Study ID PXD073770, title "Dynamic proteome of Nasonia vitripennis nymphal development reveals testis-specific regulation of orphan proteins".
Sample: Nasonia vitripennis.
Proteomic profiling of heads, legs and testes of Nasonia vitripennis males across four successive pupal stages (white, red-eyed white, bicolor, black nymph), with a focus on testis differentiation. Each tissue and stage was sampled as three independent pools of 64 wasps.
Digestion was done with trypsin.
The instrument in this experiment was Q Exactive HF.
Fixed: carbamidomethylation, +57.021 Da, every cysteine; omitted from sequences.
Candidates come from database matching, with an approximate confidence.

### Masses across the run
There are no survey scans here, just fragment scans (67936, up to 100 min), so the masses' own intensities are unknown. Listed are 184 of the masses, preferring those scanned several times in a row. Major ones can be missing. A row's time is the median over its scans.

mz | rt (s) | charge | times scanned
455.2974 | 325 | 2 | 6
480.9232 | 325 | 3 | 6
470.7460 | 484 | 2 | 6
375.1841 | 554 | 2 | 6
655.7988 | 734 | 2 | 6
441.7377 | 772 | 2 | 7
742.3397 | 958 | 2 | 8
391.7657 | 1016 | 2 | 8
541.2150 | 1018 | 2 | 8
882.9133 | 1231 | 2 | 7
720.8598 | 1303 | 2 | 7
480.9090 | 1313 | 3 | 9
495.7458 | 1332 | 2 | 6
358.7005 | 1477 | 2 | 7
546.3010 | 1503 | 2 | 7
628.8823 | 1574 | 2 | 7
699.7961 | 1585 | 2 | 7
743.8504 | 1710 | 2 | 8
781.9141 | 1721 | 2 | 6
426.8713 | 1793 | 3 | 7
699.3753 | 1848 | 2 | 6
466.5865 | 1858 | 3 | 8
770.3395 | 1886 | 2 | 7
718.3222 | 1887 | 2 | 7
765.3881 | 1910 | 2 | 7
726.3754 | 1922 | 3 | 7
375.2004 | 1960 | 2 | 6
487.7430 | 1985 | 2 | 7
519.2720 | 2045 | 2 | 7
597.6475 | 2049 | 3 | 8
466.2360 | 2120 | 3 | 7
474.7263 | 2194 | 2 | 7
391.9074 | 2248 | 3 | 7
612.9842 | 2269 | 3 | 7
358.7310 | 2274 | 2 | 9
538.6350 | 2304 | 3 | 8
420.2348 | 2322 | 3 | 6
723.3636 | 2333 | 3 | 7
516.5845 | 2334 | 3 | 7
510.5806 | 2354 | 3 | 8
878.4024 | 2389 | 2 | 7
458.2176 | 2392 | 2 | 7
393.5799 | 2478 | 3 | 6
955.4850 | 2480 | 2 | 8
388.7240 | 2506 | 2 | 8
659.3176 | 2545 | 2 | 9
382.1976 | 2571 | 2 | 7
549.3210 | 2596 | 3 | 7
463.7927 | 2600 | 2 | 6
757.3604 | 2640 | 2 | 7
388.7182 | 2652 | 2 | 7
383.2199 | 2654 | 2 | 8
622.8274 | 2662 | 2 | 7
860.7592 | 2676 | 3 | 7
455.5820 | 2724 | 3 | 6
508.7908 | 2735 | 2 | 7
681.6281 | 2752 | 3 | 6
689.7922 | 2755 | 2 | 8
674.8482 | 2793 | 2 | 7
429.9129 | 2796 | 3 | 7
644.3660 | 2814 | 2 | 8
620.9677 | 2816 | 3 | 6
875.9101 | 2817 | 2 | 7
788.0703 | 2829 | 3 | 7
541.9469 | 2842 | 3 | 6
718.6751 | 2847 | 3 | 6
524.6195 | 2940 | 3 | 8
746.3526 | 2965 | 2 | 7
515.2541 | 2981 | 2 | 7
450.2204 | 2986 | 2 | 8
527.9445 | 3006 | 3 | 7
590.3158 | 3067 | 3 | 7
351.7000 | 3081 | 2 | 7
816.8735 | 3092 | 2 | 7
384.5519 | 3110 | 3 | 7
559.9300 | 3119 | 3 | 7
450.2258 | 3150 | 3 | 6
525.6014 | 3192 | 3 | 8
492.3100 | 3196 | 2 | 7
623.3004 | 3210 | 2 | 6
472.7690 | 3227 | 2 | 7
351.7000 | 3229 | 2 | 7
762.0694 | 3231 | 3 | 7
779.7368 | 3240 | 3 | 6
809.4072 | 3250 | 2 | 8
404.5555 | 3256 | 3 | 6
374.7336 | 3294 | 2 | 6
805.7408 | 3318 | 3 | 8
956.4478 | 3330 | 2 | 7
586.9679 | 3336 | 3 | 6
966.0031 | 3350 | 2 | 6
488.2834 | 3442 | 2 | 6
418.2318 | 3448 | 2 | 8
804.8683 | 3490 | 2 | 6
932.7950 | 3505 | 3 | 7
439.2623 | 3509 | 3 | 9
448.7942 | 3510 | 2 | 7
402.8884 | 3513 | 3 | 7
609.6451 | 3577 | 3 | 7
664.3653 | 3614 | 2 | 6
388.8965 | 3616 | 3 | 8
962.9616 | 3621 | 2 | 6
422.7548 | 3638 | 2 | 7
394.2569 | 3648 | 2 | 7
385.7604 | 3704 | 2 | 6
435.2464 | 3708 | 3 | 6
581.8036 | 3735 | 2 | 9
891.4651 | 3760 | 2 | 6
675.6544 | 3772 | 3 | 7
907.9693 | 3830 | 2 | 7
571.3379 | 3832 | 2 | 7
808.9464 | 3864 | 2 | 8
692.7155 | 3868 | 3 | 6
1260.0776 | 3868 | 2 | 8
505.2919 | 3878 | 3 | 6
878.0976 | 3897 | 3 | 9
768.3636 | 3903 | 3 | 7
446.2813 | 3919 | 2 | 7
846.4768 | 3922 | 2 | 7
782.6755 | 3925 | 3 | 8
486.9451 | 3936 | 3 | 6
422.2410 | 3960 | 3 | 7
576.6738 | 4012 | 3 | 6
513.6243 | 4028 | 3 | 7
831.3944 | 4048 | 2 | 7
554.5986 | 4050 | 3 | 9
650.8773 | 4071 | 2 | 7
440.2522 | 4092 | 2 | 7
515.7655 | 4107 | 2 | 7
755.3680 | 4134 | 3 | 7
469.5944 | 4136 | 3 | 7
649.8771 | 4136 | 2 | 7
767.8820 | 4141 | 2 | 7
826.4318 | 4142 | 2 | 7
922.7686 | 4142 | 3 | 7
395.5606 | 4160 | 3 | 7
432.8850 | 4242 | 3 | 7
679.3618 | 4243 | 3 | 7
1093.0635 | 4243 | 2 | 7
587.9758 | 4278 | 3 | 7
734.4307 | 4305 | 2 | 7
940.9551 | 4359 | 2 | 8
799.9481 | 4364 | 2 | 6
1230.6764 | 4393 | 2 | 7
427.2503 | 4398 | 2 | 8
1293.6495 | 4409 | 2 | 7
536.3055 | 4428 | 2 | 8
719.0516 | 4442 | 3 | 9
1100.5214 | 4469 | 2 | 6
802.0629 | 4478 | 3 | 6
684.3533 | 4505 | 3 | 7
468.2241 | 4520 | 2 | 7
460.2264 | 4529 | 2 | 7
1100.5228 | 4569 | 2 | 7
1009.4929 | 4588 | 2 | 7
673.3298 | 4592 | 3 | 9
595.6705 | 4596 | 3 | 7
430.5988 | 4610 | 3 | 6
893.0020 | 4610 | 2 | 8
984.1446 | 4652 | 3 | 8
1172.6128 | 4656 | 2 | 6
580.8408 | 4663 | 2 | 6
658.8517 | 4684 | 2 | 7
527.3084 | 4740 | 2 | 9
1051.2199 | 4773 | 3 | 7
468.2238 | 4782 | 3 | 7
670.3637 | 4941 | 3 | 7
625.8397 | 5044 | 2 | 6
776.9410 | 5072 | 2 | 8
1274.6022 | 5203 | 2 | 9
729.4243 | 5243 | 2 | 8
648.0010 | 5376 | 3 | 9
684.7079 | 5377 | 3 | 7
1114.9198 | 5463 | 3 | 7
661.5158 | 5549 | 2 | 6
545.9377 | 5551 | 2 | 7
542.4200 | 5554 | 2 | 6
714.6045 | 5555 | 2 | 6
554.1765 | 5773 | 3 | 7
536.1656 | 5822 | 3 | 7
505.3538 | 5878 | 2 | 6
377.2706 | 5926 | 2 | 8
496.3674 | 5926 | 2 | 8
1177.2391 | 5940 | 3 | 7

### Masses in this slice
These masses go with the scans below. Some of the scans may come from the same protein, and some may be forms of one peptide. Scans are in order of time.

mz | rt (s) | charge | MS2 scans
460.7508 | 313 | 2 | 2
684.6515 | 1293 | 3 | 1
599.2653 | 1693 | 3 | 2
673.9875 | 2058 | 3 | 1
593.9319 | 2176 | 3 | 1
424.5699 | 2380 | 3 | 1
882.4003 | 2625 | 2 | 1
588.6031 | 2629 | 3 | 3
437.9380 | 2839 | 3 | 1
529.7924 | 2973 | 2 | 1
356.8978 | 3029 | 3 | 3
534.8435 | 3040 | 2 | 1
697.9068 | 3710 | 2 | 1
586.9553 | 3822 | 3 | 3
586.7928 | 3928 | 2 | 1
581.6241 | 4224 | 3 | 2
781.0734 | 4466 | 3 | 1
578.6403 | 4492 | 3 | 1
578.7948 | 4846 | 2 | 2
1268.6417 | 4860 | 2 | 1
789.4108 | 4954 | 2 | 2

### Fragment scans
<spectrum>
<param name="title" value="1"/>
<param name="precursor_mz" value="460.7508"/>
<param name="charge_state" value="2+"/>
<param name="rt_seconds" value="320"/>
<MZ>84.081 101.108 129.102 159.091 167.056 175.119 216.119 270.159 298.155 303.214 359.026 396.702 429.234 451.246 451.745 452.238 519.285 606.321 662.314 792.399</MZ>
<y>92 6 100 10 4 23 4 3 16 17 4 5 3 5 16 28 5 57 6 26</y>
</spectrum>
Top hit: KWSSEKR
Posterior probability: 0.99
Close rivals: none
Labelled peaks: 175.119 y1, 303.214 y2, 519.285 y4, 606.321 y5, 792.399 y6, 396.702 y6^2, 298.155 b2-17, 101.108 a1, 451.745 p-18^2, 452.238 p-17^2, 84.081 Imm-K-17, 159.091 Imm-W

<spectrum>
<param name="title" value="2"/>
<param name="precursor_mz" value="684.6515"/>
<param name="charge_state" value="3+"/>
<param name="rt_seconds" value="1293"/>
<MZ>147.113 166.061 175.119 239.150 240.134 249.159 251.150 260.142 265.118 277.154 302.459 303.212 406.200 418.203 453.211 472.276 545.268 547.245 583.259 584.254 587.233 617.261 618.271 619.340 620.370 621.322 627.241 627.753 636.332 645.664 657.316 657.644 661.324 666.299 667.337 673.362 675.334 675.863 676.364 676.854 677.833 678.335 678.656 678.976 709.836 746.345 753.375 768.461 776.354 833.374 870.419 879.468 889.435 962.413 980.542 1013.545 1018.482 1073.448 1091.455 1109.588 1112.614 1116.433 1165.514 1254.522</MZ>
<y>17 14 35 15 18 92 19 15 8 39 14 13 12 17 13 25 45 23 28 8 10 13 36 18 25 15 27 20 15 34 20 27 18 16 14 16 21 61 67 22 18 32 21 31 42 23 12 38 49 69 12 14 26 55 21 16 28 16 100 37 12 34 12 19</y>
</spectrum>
Top hit: QKM(ox)ETPGVM(ox)EIDNDEKR
Posterior probability: 0.99
Close rivals: none
Labelled peaks: 175.119 y1, 303.212 y2, 661.324 y5, 776.354 y6, 889.435 y7, 1018.482 y8, 1165.514 y9, 583.259 y9^2, 709.836 y12^2, 677.833 y12-64^2, 239.150 b2-18, 240.134 b2-17, 617.261 b5-17, 667.337 b6-64, 678.656 p-18^3, 678.976 p-17^3

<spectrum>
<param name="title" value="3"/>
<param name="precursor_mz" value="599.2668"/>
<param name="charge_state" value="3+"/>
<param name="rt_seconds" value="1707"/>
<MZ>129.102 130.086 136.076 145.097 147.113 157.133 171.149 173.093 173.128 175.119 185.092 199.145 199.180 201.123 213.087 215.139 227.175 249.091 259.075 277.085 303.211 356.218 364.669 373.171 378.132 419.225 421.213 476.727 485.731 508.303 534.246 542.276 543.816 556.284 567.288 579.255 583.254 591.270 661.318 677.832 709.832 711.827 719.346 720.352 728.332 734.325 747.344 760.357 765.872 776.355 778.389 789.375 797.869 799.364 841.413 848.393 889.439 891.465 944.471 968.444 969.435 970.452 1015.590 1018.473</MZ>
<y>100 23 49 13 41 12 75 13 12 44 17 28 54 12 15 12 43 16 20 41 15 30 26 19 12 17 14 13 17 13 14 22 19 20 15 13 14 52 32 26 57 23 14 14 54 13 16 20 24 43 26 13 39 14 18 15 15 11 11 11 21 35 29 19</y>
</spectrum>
Relative to scan 2, the neutral mass is about 256.15 Da lighter. Shared peaks include scan 2's y1, y2, y5, y6, y7, y8, y9^2 and y12^2.
Top hit: M(ox)ETPGVM(ox)EIDNDEKR
Posterior probability: 0.99
Close rivals: none
Labelled peaks: 175.119 y1, 303.211 y2, 661.318 y5, 776.355 y6, 889.439 y7, 1018.473 y8, 583.254 y9^2, 709.832 y12^2, 760.357 y13^2, 277.085 b2, 378.132 b3, 677.832 y12-64^2, 213.087 b2-64, 259.075 b2-18, 249.091 a2, 373.171 internal DEK

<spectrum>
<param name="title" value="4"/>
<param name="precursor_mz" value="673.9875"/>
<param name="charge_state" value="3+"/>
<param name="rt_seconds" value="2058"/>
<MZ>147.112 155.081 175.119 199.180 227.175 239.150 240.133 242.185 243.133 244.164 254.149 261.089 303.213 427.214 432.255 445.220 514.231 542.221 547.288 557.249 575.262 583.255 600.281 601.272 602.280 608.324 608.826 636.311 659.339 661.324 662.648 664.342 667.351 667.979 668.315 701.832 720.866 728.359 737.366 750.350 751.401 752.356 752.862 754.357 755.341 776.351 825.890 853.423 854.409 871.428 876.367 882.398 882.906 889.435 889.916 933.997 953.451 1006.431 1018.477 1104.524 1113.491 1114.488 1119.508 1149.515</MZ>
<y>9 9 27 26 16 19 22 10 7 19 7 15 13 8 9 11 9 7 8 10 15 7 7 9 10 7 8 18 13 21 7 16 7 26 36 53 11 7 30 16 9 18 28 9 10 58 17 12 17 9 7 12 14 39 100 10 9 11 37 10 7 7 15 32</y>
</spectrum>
Compared with scan 2, this peptide measures about 31.99 Da lighter. Shared peaks include scan 2's y1, y2, y5, y6, y7 and y8.
Top hit: QKMETPGVMEIDNDEKR
Posterior probability: 0.99
Close rivals: none
Labelled peaks: 175.119 y1, 303.213 y2, 432.255 y3, 661.324 y5, 776.351 y6, 889.435 y7, 445.220 y7^2, 1018.477 y8, 1149.515 y9, 575.262 y9^2, 701.832 y12^2, 752.356 y13^2, 882.398 y15^2, 871.428 b8, 239.150 b2-18, 240.133 b2-17, 600.281 b5-18, 754.357 b7-18, 755.341 b7-17, 853.423 b8-18, 854.409 b8-17, 427.214 b8-18^2, 1114.488 b10-17, 667.979 p-18^3, 668.315 p-17^3, 155.081 internal PG, 243.133 internal EI, 254.149 internal PGV, 261.089 internal ME, 514.231 internal PGVME, 752.862 y13^2 M+1, 882.906 y15^2 M+1

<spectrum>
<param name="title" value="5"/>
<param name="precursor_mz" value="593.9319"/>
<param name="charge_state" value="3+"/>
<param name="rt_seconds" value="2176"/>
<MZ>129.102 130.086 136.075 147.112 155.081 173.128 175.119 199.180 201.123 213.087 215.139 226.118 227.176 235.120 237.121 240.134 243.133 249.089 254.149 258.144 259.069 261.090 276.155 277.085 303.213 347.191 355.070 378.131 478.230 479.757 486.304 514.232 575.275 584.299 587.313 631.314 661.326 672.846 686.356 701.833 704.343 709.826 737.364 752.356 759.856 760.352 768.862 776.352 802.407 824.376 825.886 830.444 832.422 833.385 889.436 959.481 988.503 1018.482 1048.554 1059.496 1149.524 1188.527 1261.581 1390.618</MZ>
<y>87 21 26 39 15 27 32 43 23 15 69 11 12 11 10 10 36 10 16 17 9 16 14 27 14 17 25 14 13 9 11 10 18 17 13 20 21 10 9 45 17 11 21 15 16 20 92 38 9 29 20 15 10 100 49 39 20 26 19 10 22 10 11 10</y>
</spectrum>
Against scan 3, this peptide measures about 16.00 Da lighter. Shared peaks include that scan's b2, b3, y1, y2, y5, y6, y7 and y8. Shifted by that mass, divided by the ion's charge: scan 3's y12^2 to 701.833, y13^2 to 752.356.
Top hit: M(ox)ETPGVMEIDNDEKR
Posterior probability: 0.99
Close rivals: none
Labelled peaks: 175.119 y1, 303.213 y2, 661.326 y5, 776.352 y6, 889.436 y7, 1018.482 y8, 1149.524 y9, 701.833 y12^2, 752.356 y13^2, 277.085 b2, 378.131 b3, 213.087 b2-64, 249.089 a2, 254.149 internal PGV, 514.232 internal PGVME

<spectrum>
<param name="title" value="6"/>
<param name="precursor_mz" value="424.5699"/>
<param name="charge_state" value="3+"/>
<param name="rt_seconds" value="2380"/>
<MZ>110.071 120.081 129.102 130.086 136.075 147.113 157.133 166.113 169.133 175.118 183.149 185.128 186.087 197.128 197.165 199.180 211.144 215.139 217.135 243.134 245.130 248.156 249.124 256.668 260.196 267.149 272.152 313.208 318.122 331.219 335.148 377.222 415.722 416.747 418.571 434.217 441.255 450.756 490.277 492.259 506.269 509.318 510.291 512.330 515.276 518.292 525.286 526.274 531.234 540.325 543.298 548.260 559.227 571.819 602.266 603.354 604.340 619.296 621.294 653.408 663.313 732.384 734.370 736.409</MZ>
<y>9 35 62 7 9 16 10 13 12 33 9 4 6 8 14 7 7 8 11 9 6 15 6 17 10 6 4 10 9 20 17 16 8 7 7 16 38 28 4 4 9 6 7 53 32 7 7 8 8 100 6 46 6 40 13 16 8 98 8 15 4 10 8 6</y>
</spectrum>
Top hit: GRLNVLANVCR
Posterior probability: 0.99
Close rivals: none
Labelled peaks: 175.118 y1, 335.148 y2, 434.217 y3, 548.260 y4, 619.296 y5, 732.384 y6, 441.255 b4, 540.325 b5, 653.408 b6, 318.122 y2-17, 531.234 y4-17, 602.266 y5-17, 512.330 a5, 418.571 p-18^3

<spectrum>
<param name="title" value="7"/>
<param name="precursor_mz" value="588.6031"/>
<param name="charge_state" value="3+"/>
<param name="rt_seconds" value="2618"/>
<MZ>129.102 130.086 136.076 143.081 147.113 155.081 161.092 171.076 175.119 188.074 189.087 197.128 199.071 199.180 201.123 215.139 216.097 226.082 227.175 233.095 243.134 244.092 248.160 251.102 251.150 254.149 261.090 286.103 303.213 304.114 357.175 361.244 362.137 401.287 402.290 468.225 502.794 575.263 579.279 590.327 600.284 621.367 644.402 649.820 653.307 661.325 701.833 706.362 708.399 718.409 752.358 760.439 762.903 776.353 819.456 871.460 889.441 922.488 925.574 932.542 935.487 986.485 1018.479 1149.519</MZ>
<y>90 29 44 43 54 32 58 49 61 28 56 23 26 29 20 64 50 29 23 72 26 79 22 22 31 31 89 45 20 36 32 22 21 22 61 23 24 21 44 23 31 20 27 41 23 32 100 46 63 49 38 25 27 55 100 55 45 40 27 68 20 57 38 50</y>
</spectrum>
Against scan 5, this peptide measures about 15.99 Da lighter. Shared peaks include scan 5's y2, y5, y6, y7, y8, y9, y12^2 and y13^2. Shifted by that mass: scan 5's b3 to 362.137.
Top hit: METPGVMEIDNDEKR
Posterior probability: 0.99
Close rivals: none
Labelled peaks: 175.119 y1, 303.213 y2, 661.325 y5, 776.353 y6, 889.441 y7, 1018.479 y8, 1149.519 y9, 575.263 y9^2, 653.307 y11^2, 701.833 y12^2, 468.225 y12^3, 752.358 y13^2, 261.090 b2, 362.137 b3, 233.095 a2, 254.149 internal PGV

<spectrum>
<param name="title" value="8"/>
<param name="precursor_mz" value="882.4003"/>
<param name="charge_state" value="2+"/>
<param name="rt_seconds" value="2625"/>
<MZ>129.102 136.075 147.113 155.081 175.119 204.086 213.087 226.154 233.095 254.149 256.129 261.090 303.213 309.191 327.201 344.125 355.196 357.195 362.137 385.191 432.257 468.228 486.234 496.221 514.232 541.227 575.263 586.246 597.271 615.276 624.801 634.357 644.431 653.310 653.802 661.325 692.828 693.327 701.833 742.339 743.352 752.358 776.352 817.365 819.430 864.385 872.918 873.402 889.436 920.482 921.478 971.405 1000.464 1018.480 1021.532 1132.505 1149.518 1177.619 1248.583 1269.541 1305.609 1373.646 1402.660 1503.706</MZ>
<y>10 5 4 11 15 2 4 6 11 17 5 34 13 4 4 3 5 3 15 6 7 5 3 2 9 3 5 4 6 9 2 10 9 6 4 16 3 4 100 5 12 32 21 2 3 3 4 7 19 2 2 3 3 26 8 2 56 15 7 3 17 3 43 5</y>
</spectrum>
The same neutral mass as scan 7, in a different charge state and at about the same time. Recurring here: that scan's y6, y7, y8, y9, y9^2, y11^2, y12^2 and y13^2.
Top hit: METPGVMEIDNDEKR
Posterior probability: 0.99
Close rivals: none
Labelled peaks: 175.119 y1, 303.213 y2, 432.257 y3, 661.325 y5, 776.352 y6, 889.436 y7, 1018.480 y8, 1149.518 y9, 575.263 y9^2, 1248.583 y10, 624.801 y10^2, 1305.609 y11, 653.310 y11^2, 1402.660 y12, 701.833 y12^2, 1503.706 y13, 752.358 y13^2, 261.090 b2, 362.137 b3, 615.276 b6, 1000.464 y8-18, 692.828 y12-18^2, 693.327 y12-17^2, 743.352 y13-18^2, 344.125 b3-18, 597.271 b6-18, 233.095 a2, 873.402 p-18^2, 155.081 internal PG, 254.149 internal PGV, 256.129 internal TPG, 355.196 internal TPGV, 385.191 internal PGVM, 514.232 internal PGVME
Probably mixed in: GGEENVGVTTGQPNLYK, 2+, precursor 881.93. Ions: 147.113 y1, 586.246 b6, 634.357 y5, 742.339 b8, 819.430 y7, 920.482 y8, 1021.532 y9, 1177.619 y11

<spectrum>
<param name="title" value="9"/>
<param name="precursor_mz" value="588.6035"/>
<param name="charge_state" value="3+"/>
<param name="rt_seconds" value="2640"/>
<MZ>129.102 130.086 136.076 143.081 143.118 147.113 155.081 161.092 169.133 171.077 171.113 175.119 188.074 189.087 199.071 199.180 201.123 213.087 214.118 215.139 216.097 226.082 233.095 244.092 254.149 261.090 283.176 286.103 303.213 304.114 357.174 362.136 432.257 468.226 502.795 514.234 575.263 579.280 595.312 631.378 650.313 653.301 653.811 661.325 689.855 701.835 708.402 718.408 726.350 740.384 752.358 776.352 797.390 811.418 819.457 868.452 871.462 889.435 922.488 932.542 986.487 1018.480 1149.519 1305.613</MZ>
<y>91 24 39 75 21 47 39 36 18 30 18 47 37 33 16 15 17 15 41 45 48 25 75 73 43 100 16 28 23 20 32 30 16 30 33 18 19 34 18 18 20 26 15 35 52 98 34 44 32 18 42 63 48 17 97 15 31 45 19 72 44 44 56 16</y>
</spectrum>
Same precursor as scan 7 and at about the same time. Recurring here: scan 7's y6, y7, y8, y9, y9^2, y12^2, y12^3 and y13^2.
Top hit: METPGVMEIDNDEKR
Posterior probability: 0.99
Close rivals: none
Labelled peaks: 175.119 y1, 303.213 y2, 432.257 y3, 661.325 y5, 776.352 y6, 889.435 y7, 1018.480 y8, 1149.519 y9, 575.263 y9^2, 1305.613 y11, 701.835 y12^2, 468.226 y12^3, 752.358 y13^2, 261.090 b2, 362.136 b3, 233.095 a2, 254.149 internal PGV, 514.234 internal PGVME
Probably mixed in: AAAATPGKEAVAMETFAK, 3+, precursor 588.64. Ions: 143.081 b2, 147.113 y1, 214.118 b3, 595.312 y5, 726.350 y6, 797.390 y7, 868.452 b10

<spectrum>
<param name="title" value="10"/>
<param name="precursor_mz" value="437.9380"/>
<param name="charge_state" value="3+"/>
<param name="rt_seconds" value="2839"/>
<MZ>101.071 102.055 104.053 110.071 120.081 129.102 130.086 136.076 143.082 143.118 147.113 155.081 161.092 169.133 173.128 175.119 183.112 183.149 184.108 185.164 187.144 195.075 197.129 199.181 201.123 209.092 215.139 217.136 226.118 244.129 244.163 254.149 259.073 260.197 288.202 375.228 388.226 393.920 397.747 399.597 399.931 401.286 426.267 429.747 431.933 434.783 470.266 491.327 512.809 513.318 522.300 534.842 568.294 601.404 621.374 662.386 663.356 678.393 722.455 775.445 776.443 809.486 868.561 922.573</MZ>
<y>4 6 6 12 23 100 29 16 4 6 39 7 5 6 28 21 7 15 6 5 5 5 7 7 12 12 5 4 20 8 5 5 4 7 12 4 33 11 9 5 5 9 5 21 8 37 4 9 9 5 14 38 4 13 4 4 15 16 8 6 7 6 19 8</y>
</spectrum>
Top hit: DKSLPLREILK
Posterior probability: 0.99
Close rivals: none
Labelled peaks: 147.113 y1, 260.197 y2, 187.144 y3^2, 868.561 y7, 434.783 y7^2, 491.327 y8^2, 534.842 y9^2, 399.597 y10^3, 244.129 b2, 470.266 b8^2, 129.102 y1-18, 130.086 y1-17, 426.267 y7-17^2, 226.118 b2-18, 431.933 p-18^3, 722.455 internal PLREIL, 102.055 Imm-E, 399.931 y10^3 M+1

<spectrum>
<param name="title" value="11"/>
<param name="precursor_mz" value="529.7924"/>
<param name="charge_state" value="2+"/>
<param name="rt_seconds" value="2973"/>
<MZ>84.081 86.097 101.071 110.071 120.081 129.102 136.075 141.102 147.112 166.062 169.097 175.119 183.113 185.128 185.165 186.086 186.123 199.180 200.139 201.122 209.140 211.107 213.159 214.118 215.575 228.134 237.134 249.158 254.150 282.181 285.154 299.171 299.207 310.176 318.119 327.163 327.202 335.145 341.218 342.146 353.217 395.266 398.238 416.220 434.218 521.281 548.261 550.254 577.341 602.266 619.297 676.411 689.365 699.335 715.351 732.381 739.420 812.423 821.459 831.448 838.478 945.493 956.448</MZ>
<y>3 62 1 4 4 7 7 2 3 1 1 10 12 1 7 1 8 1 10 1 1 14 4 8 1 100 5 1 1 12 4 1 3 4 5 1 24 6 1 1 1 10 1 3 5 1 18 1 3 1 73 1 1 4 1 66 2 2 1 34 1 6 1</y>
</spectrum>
Against scan 6, this peptide measures about 213.12 Da lighter. Shared peaks include that scan's y1, y2, y3, y4, y5 and y6. Moved by the same mass: that scan's b4 to 228.134 (b2 here), b5 to 327.202 (b3 here).
Top hit: LNVLANVCR
Posterior probability: 0.99
Close rivals: none
Labelled peaks: 175.119 y1, 335.145 y2, 434.218 y3, 548.261 y4, 619.297 y5, 732.381 y6, 831.448 y7, 945.493 y8, 228.134 b2, 327.202 b3, 318.119 y2-17, 602.266 y5-17, 715.351 y6-17, 211.107 b2-17, 310.176 b3-17, 200.139 a2, 299.207 a3, 521.281 p-17^2, 185.128 internal LA, 185.165 internal VL-28, 186.086 internal AN, 186.123 internal NV-28, 213.159 internal VL, 214.118 internal NV, 285.154 internal ANV, 299.171 internal LAN, 398.238 internal NVLA, 86.097 Imm-L/I

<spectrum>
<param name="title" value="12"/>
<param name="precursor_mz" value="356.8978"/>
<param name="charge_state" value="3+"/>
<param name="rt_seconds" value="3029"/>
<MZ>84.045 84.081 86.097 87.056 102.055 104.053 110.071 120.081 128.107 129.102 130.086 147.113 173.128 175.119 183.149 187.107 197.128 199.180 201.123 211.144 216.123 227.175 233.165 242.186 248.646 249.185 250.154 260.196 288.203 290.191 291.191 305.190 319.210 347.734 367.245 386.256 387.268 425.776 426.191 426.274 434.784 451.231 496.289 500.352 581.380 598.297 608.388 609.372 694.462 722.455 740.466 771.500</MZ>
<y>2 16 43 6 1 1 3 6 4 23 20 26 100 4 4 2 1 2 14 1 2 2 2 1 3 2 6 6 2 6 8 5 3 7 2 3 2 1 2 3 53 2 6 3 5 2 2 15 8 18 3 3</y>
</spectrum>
Compared with scan 10, this peptide measures about 243.12 Da lighter. Shared peaks include scan 10's y1, y2 and y7^2.
Top hit: SLPLREILK
Posterior probability: 0.99
Close rivals: none
Labelled peaks: 147.113 y1, 260.196 y2, 771.500 y6, 386.256 y6^2, 434.784 y7^2, 290.191 y7^3, 201.123 b2, 129.102 y1-18, 130.086 y1-17, 242.186 y2-18, 425.776 y7-18^2, 426.274 y7-17^2, 173.128 a2, 183.149 internal LP-28, 199.180 internal IL-28, 211.144 internal LP, 227.175 internal IL, 367.245 internal PLR, 496.289 internal PLRE, 609.372 internal PLREI, 722.455 internal PLREIL, 84.045 Imm-E-18, 84.081 Imm-K-17, 86.097 Imm-L/I, 102.055 Imm-E

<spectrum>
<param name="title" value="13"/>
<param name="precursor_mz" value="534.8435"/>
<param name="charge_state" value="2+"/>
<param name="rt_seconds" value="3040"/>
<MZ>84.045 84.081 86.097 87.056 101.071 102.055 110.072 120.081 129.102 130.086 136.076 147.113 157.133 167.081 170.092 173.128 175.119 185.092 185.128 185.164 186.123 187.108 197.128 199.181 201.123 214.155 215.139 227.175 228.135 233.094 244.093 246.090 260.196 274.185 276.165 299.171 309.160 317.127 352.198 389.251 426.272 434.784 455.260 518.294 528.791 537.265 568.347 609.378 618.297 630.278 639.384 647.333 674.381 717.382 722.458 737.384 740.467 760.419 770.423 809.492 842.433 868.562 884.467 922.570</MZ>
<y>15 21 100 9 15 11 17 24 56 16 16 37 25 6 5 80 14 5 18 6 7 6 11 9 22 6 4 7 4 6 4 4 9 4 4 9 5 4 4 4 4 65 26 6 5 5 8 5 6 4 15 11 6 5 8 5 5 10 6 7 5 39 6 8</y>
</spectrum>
Same neutral mass as scan 12, at another charge and at about the same time. The peaks in common include that scan's b2, y1, y2 and y7^2.
Top hit: SLPLREILK
Posterior probability: 0.90
Close rivals: none
Labelled peaks: 147.113 y1, 260.196 y2, 868.562 y7, 434.784 y7^2, 201.123 b2, 809.492 b7, 922.570 b8, 129.102 y1-18, 130.086 y1-17, 426.272 y7-17^2, 173.128 a2, 199.181 internal IL-28, 227.175 internal IL, 722.458 internal PLREIL, 84.045 Imm-E-18, 84.081 Imm-K-17, 86.097 Imm-L/I, 102.055 Imm-E

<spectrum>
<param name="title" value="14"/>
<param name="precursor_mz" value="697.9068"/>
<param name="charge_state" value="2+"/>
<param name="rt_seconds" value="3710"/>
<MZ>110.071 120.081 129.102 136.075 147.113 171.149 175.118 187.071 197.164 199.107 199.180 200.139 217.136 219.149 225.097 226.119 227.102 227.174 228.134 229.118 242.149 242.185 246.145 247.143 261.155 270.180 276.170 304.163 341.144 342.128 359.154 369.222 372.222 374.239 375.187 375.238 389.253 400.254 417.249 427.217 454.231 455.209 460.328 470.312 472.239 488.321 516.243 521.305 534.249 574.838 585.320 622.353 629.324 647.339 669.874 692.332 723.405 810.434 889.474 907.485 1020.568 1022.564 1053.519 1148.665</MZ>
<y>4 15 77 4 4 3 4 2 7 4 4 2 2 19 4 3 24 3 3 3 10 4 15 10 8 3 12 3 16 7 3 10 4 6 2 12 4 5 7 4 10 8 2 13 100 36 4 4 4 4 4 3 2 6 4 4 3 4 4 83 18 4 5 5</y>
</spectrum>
Top hit: VFKLPSTTFIGGK
Posterior probability: 0.99
Close rivals: none
Labelled peaks: 147.113 y1, 261.155 y3, 374.239 y4, 521.305 y5, 622.353 y6, 723.405 y7, 810.434 y8, 907.485 y9, 1020.568 y10, 1148.665 y11, 574.838 y11^2, 247.143 b2, 375.238 b3, 488.321 b4, 129.102 y1-18, 889.474 y9-18, 470.312 b4-18, 219.149 a2, 460.328 a4, 228.134 internal IGG, 389.253 internal FKL, 647.339 internal PSTTFI, 120.081 Imm-F

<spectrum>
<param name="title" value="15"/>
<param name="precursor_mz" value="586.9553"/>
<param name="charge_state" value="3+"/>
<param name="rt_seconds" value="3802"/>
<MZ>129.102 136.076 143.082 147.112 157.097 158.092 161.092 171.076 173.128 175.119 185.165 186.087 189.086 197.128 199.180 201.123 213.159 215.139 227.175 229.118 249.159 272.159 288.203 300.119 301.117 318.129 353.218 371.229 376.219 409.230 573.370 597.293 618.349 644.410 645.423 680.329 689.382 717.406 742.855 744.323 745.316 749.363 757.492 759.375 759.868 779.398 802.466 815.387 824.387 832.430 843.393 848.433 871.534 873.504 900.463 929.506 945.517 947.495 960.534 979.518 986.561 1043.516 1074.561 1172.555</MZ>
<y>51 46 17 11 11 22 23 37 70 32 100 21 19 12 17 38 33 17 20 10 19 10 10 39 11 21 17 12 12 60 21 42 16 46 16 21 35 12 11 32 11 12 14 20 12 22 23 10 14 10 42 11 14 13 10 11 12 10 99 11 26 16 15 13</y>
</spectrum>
Top hit: STELGVESIVM(ox)GMPHR
Posterior probability: 0.98
Close rivals: none
Labelled peaks: 175.119 y1, 409.230 y3, 597.293 y5, 744.323 y6, 843.393 y7, 1043.516 y9, 1172.555 y10, 189.086 b2, 318.129 b3, 158.092 y1-17, 680.329 y6-64, 779.398 y7-64, 979.518 y9-64, 171.076 b2-18, 300.119 b3-18, 161.092 a2

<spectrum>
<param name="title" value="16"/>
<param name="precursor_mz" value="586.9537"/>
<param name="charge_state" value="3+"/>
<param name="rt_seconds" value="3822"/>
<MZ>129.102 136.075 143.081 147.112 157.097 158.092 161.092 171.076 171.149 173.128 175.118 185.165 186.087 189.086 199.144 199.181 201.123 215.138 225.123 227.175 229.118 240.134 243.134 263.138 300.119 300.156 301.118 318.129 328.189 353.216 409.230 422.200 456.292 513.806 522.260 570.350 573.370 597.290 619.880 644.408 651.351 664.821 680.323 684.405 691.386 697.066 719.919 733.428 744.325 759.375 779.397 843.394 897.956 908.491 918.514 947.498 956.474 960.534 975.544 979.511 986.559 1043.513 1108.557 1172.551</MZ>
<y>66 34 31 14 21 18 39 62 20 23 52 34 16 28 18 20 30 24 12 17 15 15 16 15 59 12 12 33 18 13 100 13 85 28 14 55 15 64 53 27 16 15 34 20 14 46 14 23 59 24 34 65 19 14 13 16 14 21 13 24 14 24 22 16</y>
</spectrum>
The same precursor as scan 15 and at about the same time. The peaks in common include that scan's b3, y1, y3, y5, y6, y7, y9 and y10.
Top hit: STELGVESIVM(ox)GMPHR
Posterior probability: 0.98
Close rivals: none
Labelled peaks: 175.118 y1, 409.230 y3, 597.290 y5, 744.325 y6, 843.394 y7, 422.200 y7^2, 956.474 y8, 1043.513 y9, 522.260 y9^2, 1172.551 y10, 664.821 y12^2, 189.086 b2, 318.129 b3, 158.092 y1-17, 680.323 y6-64, 779.397 y7-64, 979.511 y9-64, 1108.557 y10-64, 171.076 b2-18, 300.119 b3-18, 161.092 a2, 300.156 internal ELG

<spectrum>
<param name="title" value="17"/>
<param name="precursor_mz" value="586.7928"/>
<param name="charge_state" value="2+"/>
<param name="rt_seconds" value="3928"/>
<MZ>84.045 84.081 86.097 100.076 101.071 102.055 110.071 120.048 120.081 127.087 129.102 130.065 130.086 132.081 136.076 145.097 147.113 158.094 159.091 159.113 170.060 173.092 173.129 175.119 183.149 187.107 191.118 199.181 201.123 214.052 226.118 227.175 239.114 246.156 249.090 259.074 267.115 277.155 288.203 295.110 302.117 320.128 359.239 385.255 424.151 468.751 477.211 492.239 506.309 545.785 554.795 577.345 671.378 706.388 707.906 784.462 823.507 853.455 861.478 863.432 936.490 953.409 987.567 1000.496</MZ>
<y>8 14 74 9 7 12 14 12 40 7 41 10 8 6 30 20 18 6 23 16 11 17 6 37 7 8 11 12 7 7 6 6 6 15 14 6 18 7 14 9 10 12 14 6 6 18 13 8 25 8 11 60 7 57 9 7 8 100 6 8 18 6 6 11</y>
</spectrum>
Top hit: ATM(ox)FEAFLAR
Posterior probability: 0.99
Close rivals: none
Labelled peaks: 175.119 y1, 246.156 y2, 359.239 y3, 506.309 y4, 577.345 y5, 706.388 y6, 853.455 y7, 1000.496 y8, 173.092 b2, 320.128 b3, 158.094 y1-17, 936.490 y8-64, 492.239 y8-17^2, 302.117 b3-18, 863.432 b8-64, 145.097 a2, 554.795 p-64^2, 249.090 internal TM(ox), 267.115 internal M(ox)F-28, 295.110 internal M(ox)F, 424.151 internal M(ox)FE, 84.045 Imm-E-18, 86.097 Imm-L/I, 102.055 Imm-E, 120.081 Imm-F

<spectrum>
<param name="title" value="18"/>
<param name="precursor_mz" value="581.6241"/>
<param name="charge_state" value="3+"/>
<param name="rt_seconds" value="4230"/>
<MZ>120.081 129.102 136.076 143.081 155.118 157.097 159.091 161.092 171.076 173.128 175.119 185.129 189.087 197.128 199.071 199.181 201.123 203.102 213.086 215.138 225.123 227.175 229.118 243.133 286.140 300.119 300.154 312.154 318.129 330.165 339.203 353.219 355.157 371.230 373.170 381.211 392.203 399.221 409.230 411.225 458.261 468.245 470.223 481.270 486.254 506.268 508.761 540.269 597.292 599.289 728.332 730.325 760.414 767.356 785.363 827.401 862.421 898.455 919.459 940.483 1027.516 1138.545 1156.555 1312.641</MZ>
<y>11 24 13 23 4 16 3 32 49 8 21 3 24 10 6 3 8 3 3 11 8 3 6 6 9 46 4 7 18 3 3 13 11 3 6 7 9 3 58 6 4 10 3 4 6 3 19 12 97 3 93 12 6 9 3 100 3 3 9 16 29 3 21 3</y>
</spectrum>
Against scan 16, the neutral mass is about 15.99 Da lighter. Recurring here: that scan's b2, b3, y1, y3 and y5. Shifted by that mass: that scan's y6 to 728.332, y7 to 827.401, y8 to 940.483, y9 to 1027.516, y10 to 1156.555.
Top hit: STELGVESIVMGMPHR
Posterior probability: 0.99
Close rivals: none
Labelled peaks: 175.119 y1, 409.230 y3, 540.269 y4, 597.292 y5, 728.332 y6, 827.401 y7, 940.483 y8, 1027.516 y9, 1156.555 y10, 1312.641 y12, 189.087 b2, 318.129 b3, 392.203 y3-17, 1138.545 y10-18, 171.076 b2-18, 300.119 b3-18, 470.223 b5-18, 785.363 b8-18, 898.455 b9-18, 161.092 a2, 129.102 internal GV-28, 157.097 internal GV, 173.128 internal SI-28, 201.123 internal SI, 215.138 internal EL-28, 225.123 internal EL-18, 229.118 internal VE, 243.133 internal EL, 286.140 internal GVE, 300.154 internal ELG, 312.154 internal ESI-18, 330.165 internal ESI, 373.170 internal GVES, 399.221 internal ELGV

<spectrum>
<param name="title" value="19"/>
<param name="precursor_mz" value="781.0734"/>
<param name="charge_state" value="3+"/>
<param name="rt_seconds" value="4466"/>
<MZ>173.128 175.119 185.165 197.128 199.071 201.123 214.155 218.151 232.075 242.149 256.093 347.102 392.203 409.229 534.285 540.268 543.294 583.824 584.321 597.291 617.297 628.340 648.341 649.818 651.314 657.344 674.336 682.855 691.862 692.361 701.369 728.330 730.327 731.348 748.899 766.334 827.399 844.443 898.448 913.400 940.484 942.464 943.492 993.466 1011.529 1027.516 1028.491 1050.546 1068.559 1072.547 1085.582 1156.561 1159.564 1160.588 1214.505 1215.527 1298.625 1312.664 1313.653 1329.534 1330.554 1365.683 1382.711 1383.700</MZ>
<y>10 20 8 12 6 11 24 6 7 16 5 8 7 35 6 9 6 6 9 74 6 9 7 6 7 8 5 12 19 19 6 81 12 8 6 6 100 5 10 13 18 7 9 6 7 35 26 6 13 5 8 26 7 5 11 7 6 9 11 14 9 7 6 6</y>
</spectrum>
Top hit: QIIDKSTELGVESIVMGMPHR at M+1
Posterior probability: 0.99
Close rivals: none
Labelled peaks: 175.119 y1, 409.229 y3, 540.268 y4, 597.291 y5, 728.330 y6, 827.399 y7, 940.484 y8, 1027.516 y9, 1156.561 y10, 242.149 b2, 1085.582 b10, 543.294 b10^2, 657.344 b12^2, 392.203 y3-17, 898.448 b8-17, 1011.529 b9-17, 1068.559 b10-17, 534.285 b10-18^2, 583.824 b11-18^2, 584.321 b11-17^2, 648.341 b12-18^2, 1382.711 b13-18, 1383.700 b13-17, 691.862 b13-18^2, 748.899 b14-17^2, 214.155 a2, 173.128 internal SI-28, 201.123 internal SI, 692.361 b13-18^2 M+1

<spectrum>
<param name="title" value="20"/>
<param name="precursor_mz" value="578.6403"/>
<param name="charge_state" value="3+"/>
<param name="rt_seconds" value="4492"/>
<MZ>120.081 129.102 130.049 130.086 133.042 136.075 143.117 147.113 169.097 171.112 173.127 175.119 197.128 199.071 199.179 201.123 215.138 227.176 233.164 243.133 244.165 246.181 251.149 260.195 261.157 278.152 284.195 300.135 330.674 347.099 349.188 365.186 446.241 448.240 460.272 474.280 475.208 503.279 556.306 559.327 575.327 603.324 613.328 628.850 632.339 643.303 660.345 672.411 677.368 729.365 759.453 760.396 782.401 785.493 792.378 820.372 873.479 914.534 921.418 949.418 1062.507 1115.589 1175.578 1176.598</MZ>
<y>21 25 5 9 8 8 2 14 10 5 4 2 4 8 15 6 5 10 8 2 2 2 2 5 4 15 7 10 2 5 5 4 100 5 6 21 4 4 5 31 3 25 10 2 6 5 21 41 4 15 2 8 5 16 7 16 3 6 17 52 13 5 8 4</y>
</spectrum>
Top hit: RFGLEGCEILIPAMK
Posterior probability: 0.99
Close rivals: none
Labelled peaks: 147.113 y1, 278.152 y2, 349.188 y3, 446.241 y4, 559.327 y5, 672.411 y6, 785.493 y7, 914.534 y8, 474.280 b4, 603.324 b5, 660.345 b6, 330.674 b6^2, 820.372 b7, 949.418 b8, 475.208 b8^2, 1062.507 b9, 1175.578 b10, 129.102 y1-18, 130.086 y1-17, 575.327 a5, 792.378 a7, 921.418 a8, 169.097 internal PA, 199.179 internal IL-28, 215.138 internal LE-28, 227.176 internal IL, 243.133 internal LE, 300.135 internal PAM, 347.099 internal EGC, 120.081 Imm-F, 133.042 Imm-C(cam)
Probably mixed in: GILLFGPPGTGK, 2+, precursor 578.84. Ions: 171.112 b2, 284.195 b3, 556.306 y6, 613.328 y7, 760.396 y8, 873.479 y9

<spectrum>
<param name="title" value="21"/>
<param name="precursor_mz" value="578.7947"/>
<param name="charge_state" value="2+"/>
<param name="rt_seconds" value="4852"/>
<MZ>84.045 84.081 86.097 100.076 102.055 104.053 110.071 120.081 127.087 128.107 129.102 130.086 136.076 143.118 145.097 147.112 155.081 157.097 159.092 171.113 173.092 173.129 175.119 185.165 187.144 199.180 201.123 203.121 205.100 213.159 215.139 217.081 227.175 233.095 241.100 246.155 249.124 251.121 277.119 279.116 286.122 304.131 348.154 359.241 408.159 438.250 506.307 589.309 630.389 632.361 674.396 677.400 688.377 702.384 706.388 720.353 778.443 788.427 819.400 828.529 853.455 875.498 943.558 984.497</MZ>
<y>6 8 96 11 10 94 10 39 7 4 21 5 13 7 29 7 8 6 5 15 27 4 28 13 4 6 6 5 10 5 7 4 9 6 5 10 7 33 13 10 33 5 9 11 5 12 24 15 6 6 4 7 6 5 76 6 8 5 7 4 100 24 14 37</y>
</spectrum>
Compared with scan 17, this peptide measures about 16.00 Da lighter. The peaks in common include that scan's b2, y1, y2, y3, y4, y6 and y7. Shifted by that mass: that scan's b3 to 304.131, y8 to 984.497.
Top hit: ATMFEAFLAR
Posterior probability: 0.99
Close rivals: none
Labelled peaks: 175.119 y1, 246.155 y2, 359.241 y3, 506.307 y4, 706.388 y6, 853.455 y7, 984.497 y8, 173.092 b2, 304.131 b3, 688.377 y6-18, 155.081 b2-18, 286.122 b3-18, 145.097 a2, 205.100 internal TM-28, 233.095 internal TM, 249.124 internal FE-28, 251.121 internal MF-28, 277.119 internal FE, 279.116 internal MF, 348.154 internal FEA, 408.159 internal MFE, 84.045 Imm-E-18, 86.097 Imm-L/I, 102.055 Imm-E, 104.053 Imm-M, 120.081 Imm-F

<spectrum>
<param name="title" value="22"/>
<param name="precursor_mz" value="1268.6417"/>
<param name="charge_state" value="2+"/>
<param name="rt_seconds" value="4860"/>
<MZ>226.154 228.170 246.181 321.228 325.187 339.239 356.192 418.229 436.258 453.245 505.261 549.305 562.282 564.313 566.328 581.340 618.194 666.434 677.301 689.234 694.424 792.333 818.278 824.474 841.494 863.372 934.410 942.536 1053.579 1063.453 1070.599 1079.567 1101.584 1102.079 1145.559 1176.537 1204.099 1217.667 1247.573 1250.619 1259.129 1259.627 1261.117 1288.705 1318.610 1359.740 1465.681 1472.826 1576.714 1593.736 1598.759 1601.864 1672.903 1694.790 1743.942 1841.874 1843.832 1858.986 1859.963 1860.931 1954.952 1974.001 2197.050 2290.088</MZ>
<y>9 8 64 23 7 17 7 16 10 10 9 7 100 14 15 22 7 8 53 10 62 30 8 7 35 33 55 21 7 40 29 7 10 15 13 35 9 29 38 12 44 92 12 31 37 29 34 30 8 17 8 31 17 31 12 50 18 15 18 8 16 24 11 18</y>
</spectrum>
Top hit: KPLNQIFTQFAALEAADDGSGDVK at M+1
Posterior probability: 0.99
Close rivals: none
Labelled peaks: 246.181 y2, 418.229 y4, 505.261 y5, 562.282 y6, 792.333 y8, 863.372 y9, 934.410 y10, 1063.453 y11, 1176.537 y12, 1247.573 y13, 1318.610 y14, 1465.681 y15, 1593.736 y16, 1694.790 y17, 1954.952 y19, 2197.050 y21, 1204.099 y23^2, 226.154 b2, 339.239 b3, 581.340 b5, 694.424 b6, 841.494 b7, 942.536 b8, 1070.599 b9, 1217.667 b10, 1288.705 b11, 1359.740 b12, 1472.826 b13, 1601.864 b14, 1672.903 b15, 1743.942 b16, 1974.001 b18, 2290.088 b22, 1145.559 b22^2, 228.170 y2-18, 1576.714 y16-17, 321.228 b3-18, 436.258 b4-17, 564.313 b5-17, 824.474 b7-17, 1053.579 b9-17, 1259.129 p-18^2, 1259.627 p-17^2, 325.187 internal PLN, 356.192 internal LNQ, 453.245 internal PLNQ, 566.328 internal PLNQI

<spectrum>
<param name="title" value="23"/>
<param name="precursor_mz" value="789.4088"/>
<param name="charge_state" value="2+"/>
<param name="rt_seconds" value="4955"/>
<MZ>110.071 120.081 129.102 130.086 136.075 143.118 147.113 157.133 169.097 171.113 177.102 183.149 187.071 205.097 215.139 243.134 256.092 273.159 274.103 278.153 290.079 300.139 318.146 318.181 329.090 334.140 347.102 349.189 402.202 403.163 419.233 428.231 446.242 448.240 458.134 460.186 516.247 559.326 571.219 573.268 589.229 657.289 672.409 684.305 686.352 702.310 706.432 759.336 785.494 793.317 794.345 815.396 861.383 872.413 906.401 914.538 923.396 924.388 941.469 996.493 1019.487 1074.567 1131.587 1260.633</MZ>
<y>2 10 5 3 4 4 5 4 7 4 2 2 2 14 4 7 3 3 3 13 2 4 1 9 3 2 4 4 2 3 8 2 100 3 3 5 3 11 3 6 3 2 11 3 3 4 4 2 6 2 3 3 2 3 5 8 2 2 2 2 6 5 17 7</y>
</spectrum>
Relative to scan 20, the neutral mass is about 156.10 Da lighter. Shared peaks include that scan's y1, y2, y3, y4, y5, y6, y7 and y8. Moved by the same mass: scan 20's b4 to 318.181 (b3 here), b8 to 793.317 (b7 here), b9 to 906.401 (b8 here), b10 to 1019.487 (b9 here).
Top hit: FGLEGCEILIPAMK
Posterior probability: 0.99
Close rivals: none
Labelled peaks: 147.113 y1, 278.153 y2, 349.189 y3, 446.242 y4, 559.326 y5, 672.409 y6, 785.494 y7, 914.538 y8, 1074.567 y9, 1131.587 y10, 1260.633 y11, 205.097 b2, 318.181 b3, 793.317 b7, 906.401 b8, 1019.487 b9, 129.102 y1-18, 130.086 y1-17, 428.231 y4-18, 177.102 a2, 143.118 internal GL-28, 169.097 internal PA, 171.113 internal GL, 215.139 internal LE-28, 243.134 internal LE, 290.079 internal CE, 300.139 internal PAM, 329.090 internal EGC-18, 347.102 internal EGC, 403.163 internal CEI, 460.186 internal LEGC, 516.247 internal CEIL, 120.081 Imm-F
Probably mixed in: DASVTVRPDWVTIEEMDFPR, 3+, precursor 788.38. Ions: 187.071 b2, 274.103 b3, 794.345 y6, 923.396 y7, 941.469 b9

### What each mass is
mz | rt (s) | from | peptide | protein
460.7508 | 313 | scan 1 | KWSSEKR | 2-oxoglutarate dehydrogenase complex component E1 (A0A7M7QUE5)
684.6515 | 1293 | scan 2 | QKM(ox)ETPGVM(ox)EIDNDEKR | 2-oxoglutarate dehydrogenase complex component E1 (A0A7M7QUE5)
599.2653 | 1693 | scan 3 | M(ox)ETPGVM(ox)EIDNDEKR | 2-oxoglutarate dehydrogenase complex component E1 (A0A7M7QUE5)
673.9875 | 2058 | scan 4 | QKMETPGVMEIDNDEKR | 2-oxoglutarate dehydrogenase complex component E1 (A0A7M7QUE5)
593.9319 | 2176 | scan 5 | M(ox)ETPGVMEIDNDEKR | 2-oxoglutarate dehydrogenase complex component E1 (A0A7M7QUE5)
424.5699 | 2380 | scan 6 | GRLNVLANVCR | 2-oxoglutarate dehydrogenase complex component E1 (A0A7M7QUE5)
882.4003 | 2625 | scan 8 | METPGVMEIDNDEKR | 2-oxoglutarate dehydrogenase complex component E1 (A0A7M7QUE5)
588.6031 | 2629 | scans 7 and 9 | METPGVMEIDNDEKR | 2-oxoglutarate dehydrogenase complex component E1 (A0A7M7QUE5)
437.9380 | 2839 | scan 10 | DKSLPLREILK | 2-oxoglutarate dehydrogenase complex component E1 (A0A7M7QUE5)
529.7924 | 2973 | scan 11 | LNVLANVCR | 2-oxoglutarate dehydrogenase complex component E1 (A0A7M7QUE5)
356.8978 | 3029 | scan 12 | SLPLREILK | 2-oxoglutarate dehydrogenase complex component E1 (A0A7M7QUE5)
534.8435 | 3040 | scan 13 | SLPLREILK | 2-oxoglutarate dehydrogenase complex component E1 (A0A7M7QUE5)
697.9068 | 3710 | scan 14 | VFKLPSTTFIGGK | 2-oxoglutarate dehydrogenase complex component E1 (A0A7M7QUE5)
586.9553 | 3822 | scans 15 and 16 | STELGVESIVM(ox)GMPHR | 2-oxoglutarate dehydrogenase complex component E1 (A0A7M7QUE5)
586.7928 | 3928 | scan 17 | ATM(ox)FEAFLAR | 2-oxoglutarate dehydrogenase complex component E1 (A0A7M7QUE5)
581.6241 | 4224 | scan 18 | STELGVESIVMGMPHR | 2-oxoglutarate dehydrogenase complex component E1 (A0A7M7QUE5)
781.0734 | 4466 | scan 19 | QIIDKSTELGVESIVMGMPHR at M+1 | 2-oxoglutarate dehydrogenase complex component E1 (A0A7M7QUE5)
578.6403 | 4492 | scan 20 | RFGLEGCEILIPAMK | 2-oxoglutarate dehydrogenase complex component E1 (A0A7M7QUE5)
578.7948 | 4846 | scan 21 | ATMFEAFLAR | 2-oxoglutarate dehydrogenase complex component E1 (A0A7M7QUE5)
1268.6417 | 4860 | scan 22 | KPLNQIFTQFAALEAADDGSGDVK at M+1 | 2-oxoglutarate dehydrogenase complex component E1 (A0A7M7QUE5)
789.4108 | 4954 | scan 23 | FGLEGCEILIPAMK | 2-oxoglutarate dehydrogenase complex component E1 (A0A7M7QUE5)

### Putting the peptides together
- Scans 1, 2, 3, 4, 5, 6, 7, 8, 9, 10, 11, 12, 13, 14, 15, 16, 17, 18, 19, 20, 21, 22 and 23: 14 peptides of 2-oxoglutarate dehydrogenase complex component E1 (A0A7M7QUE5). These scans cover residues 199-222, 250-266 and 275-361 of its 1027 residues.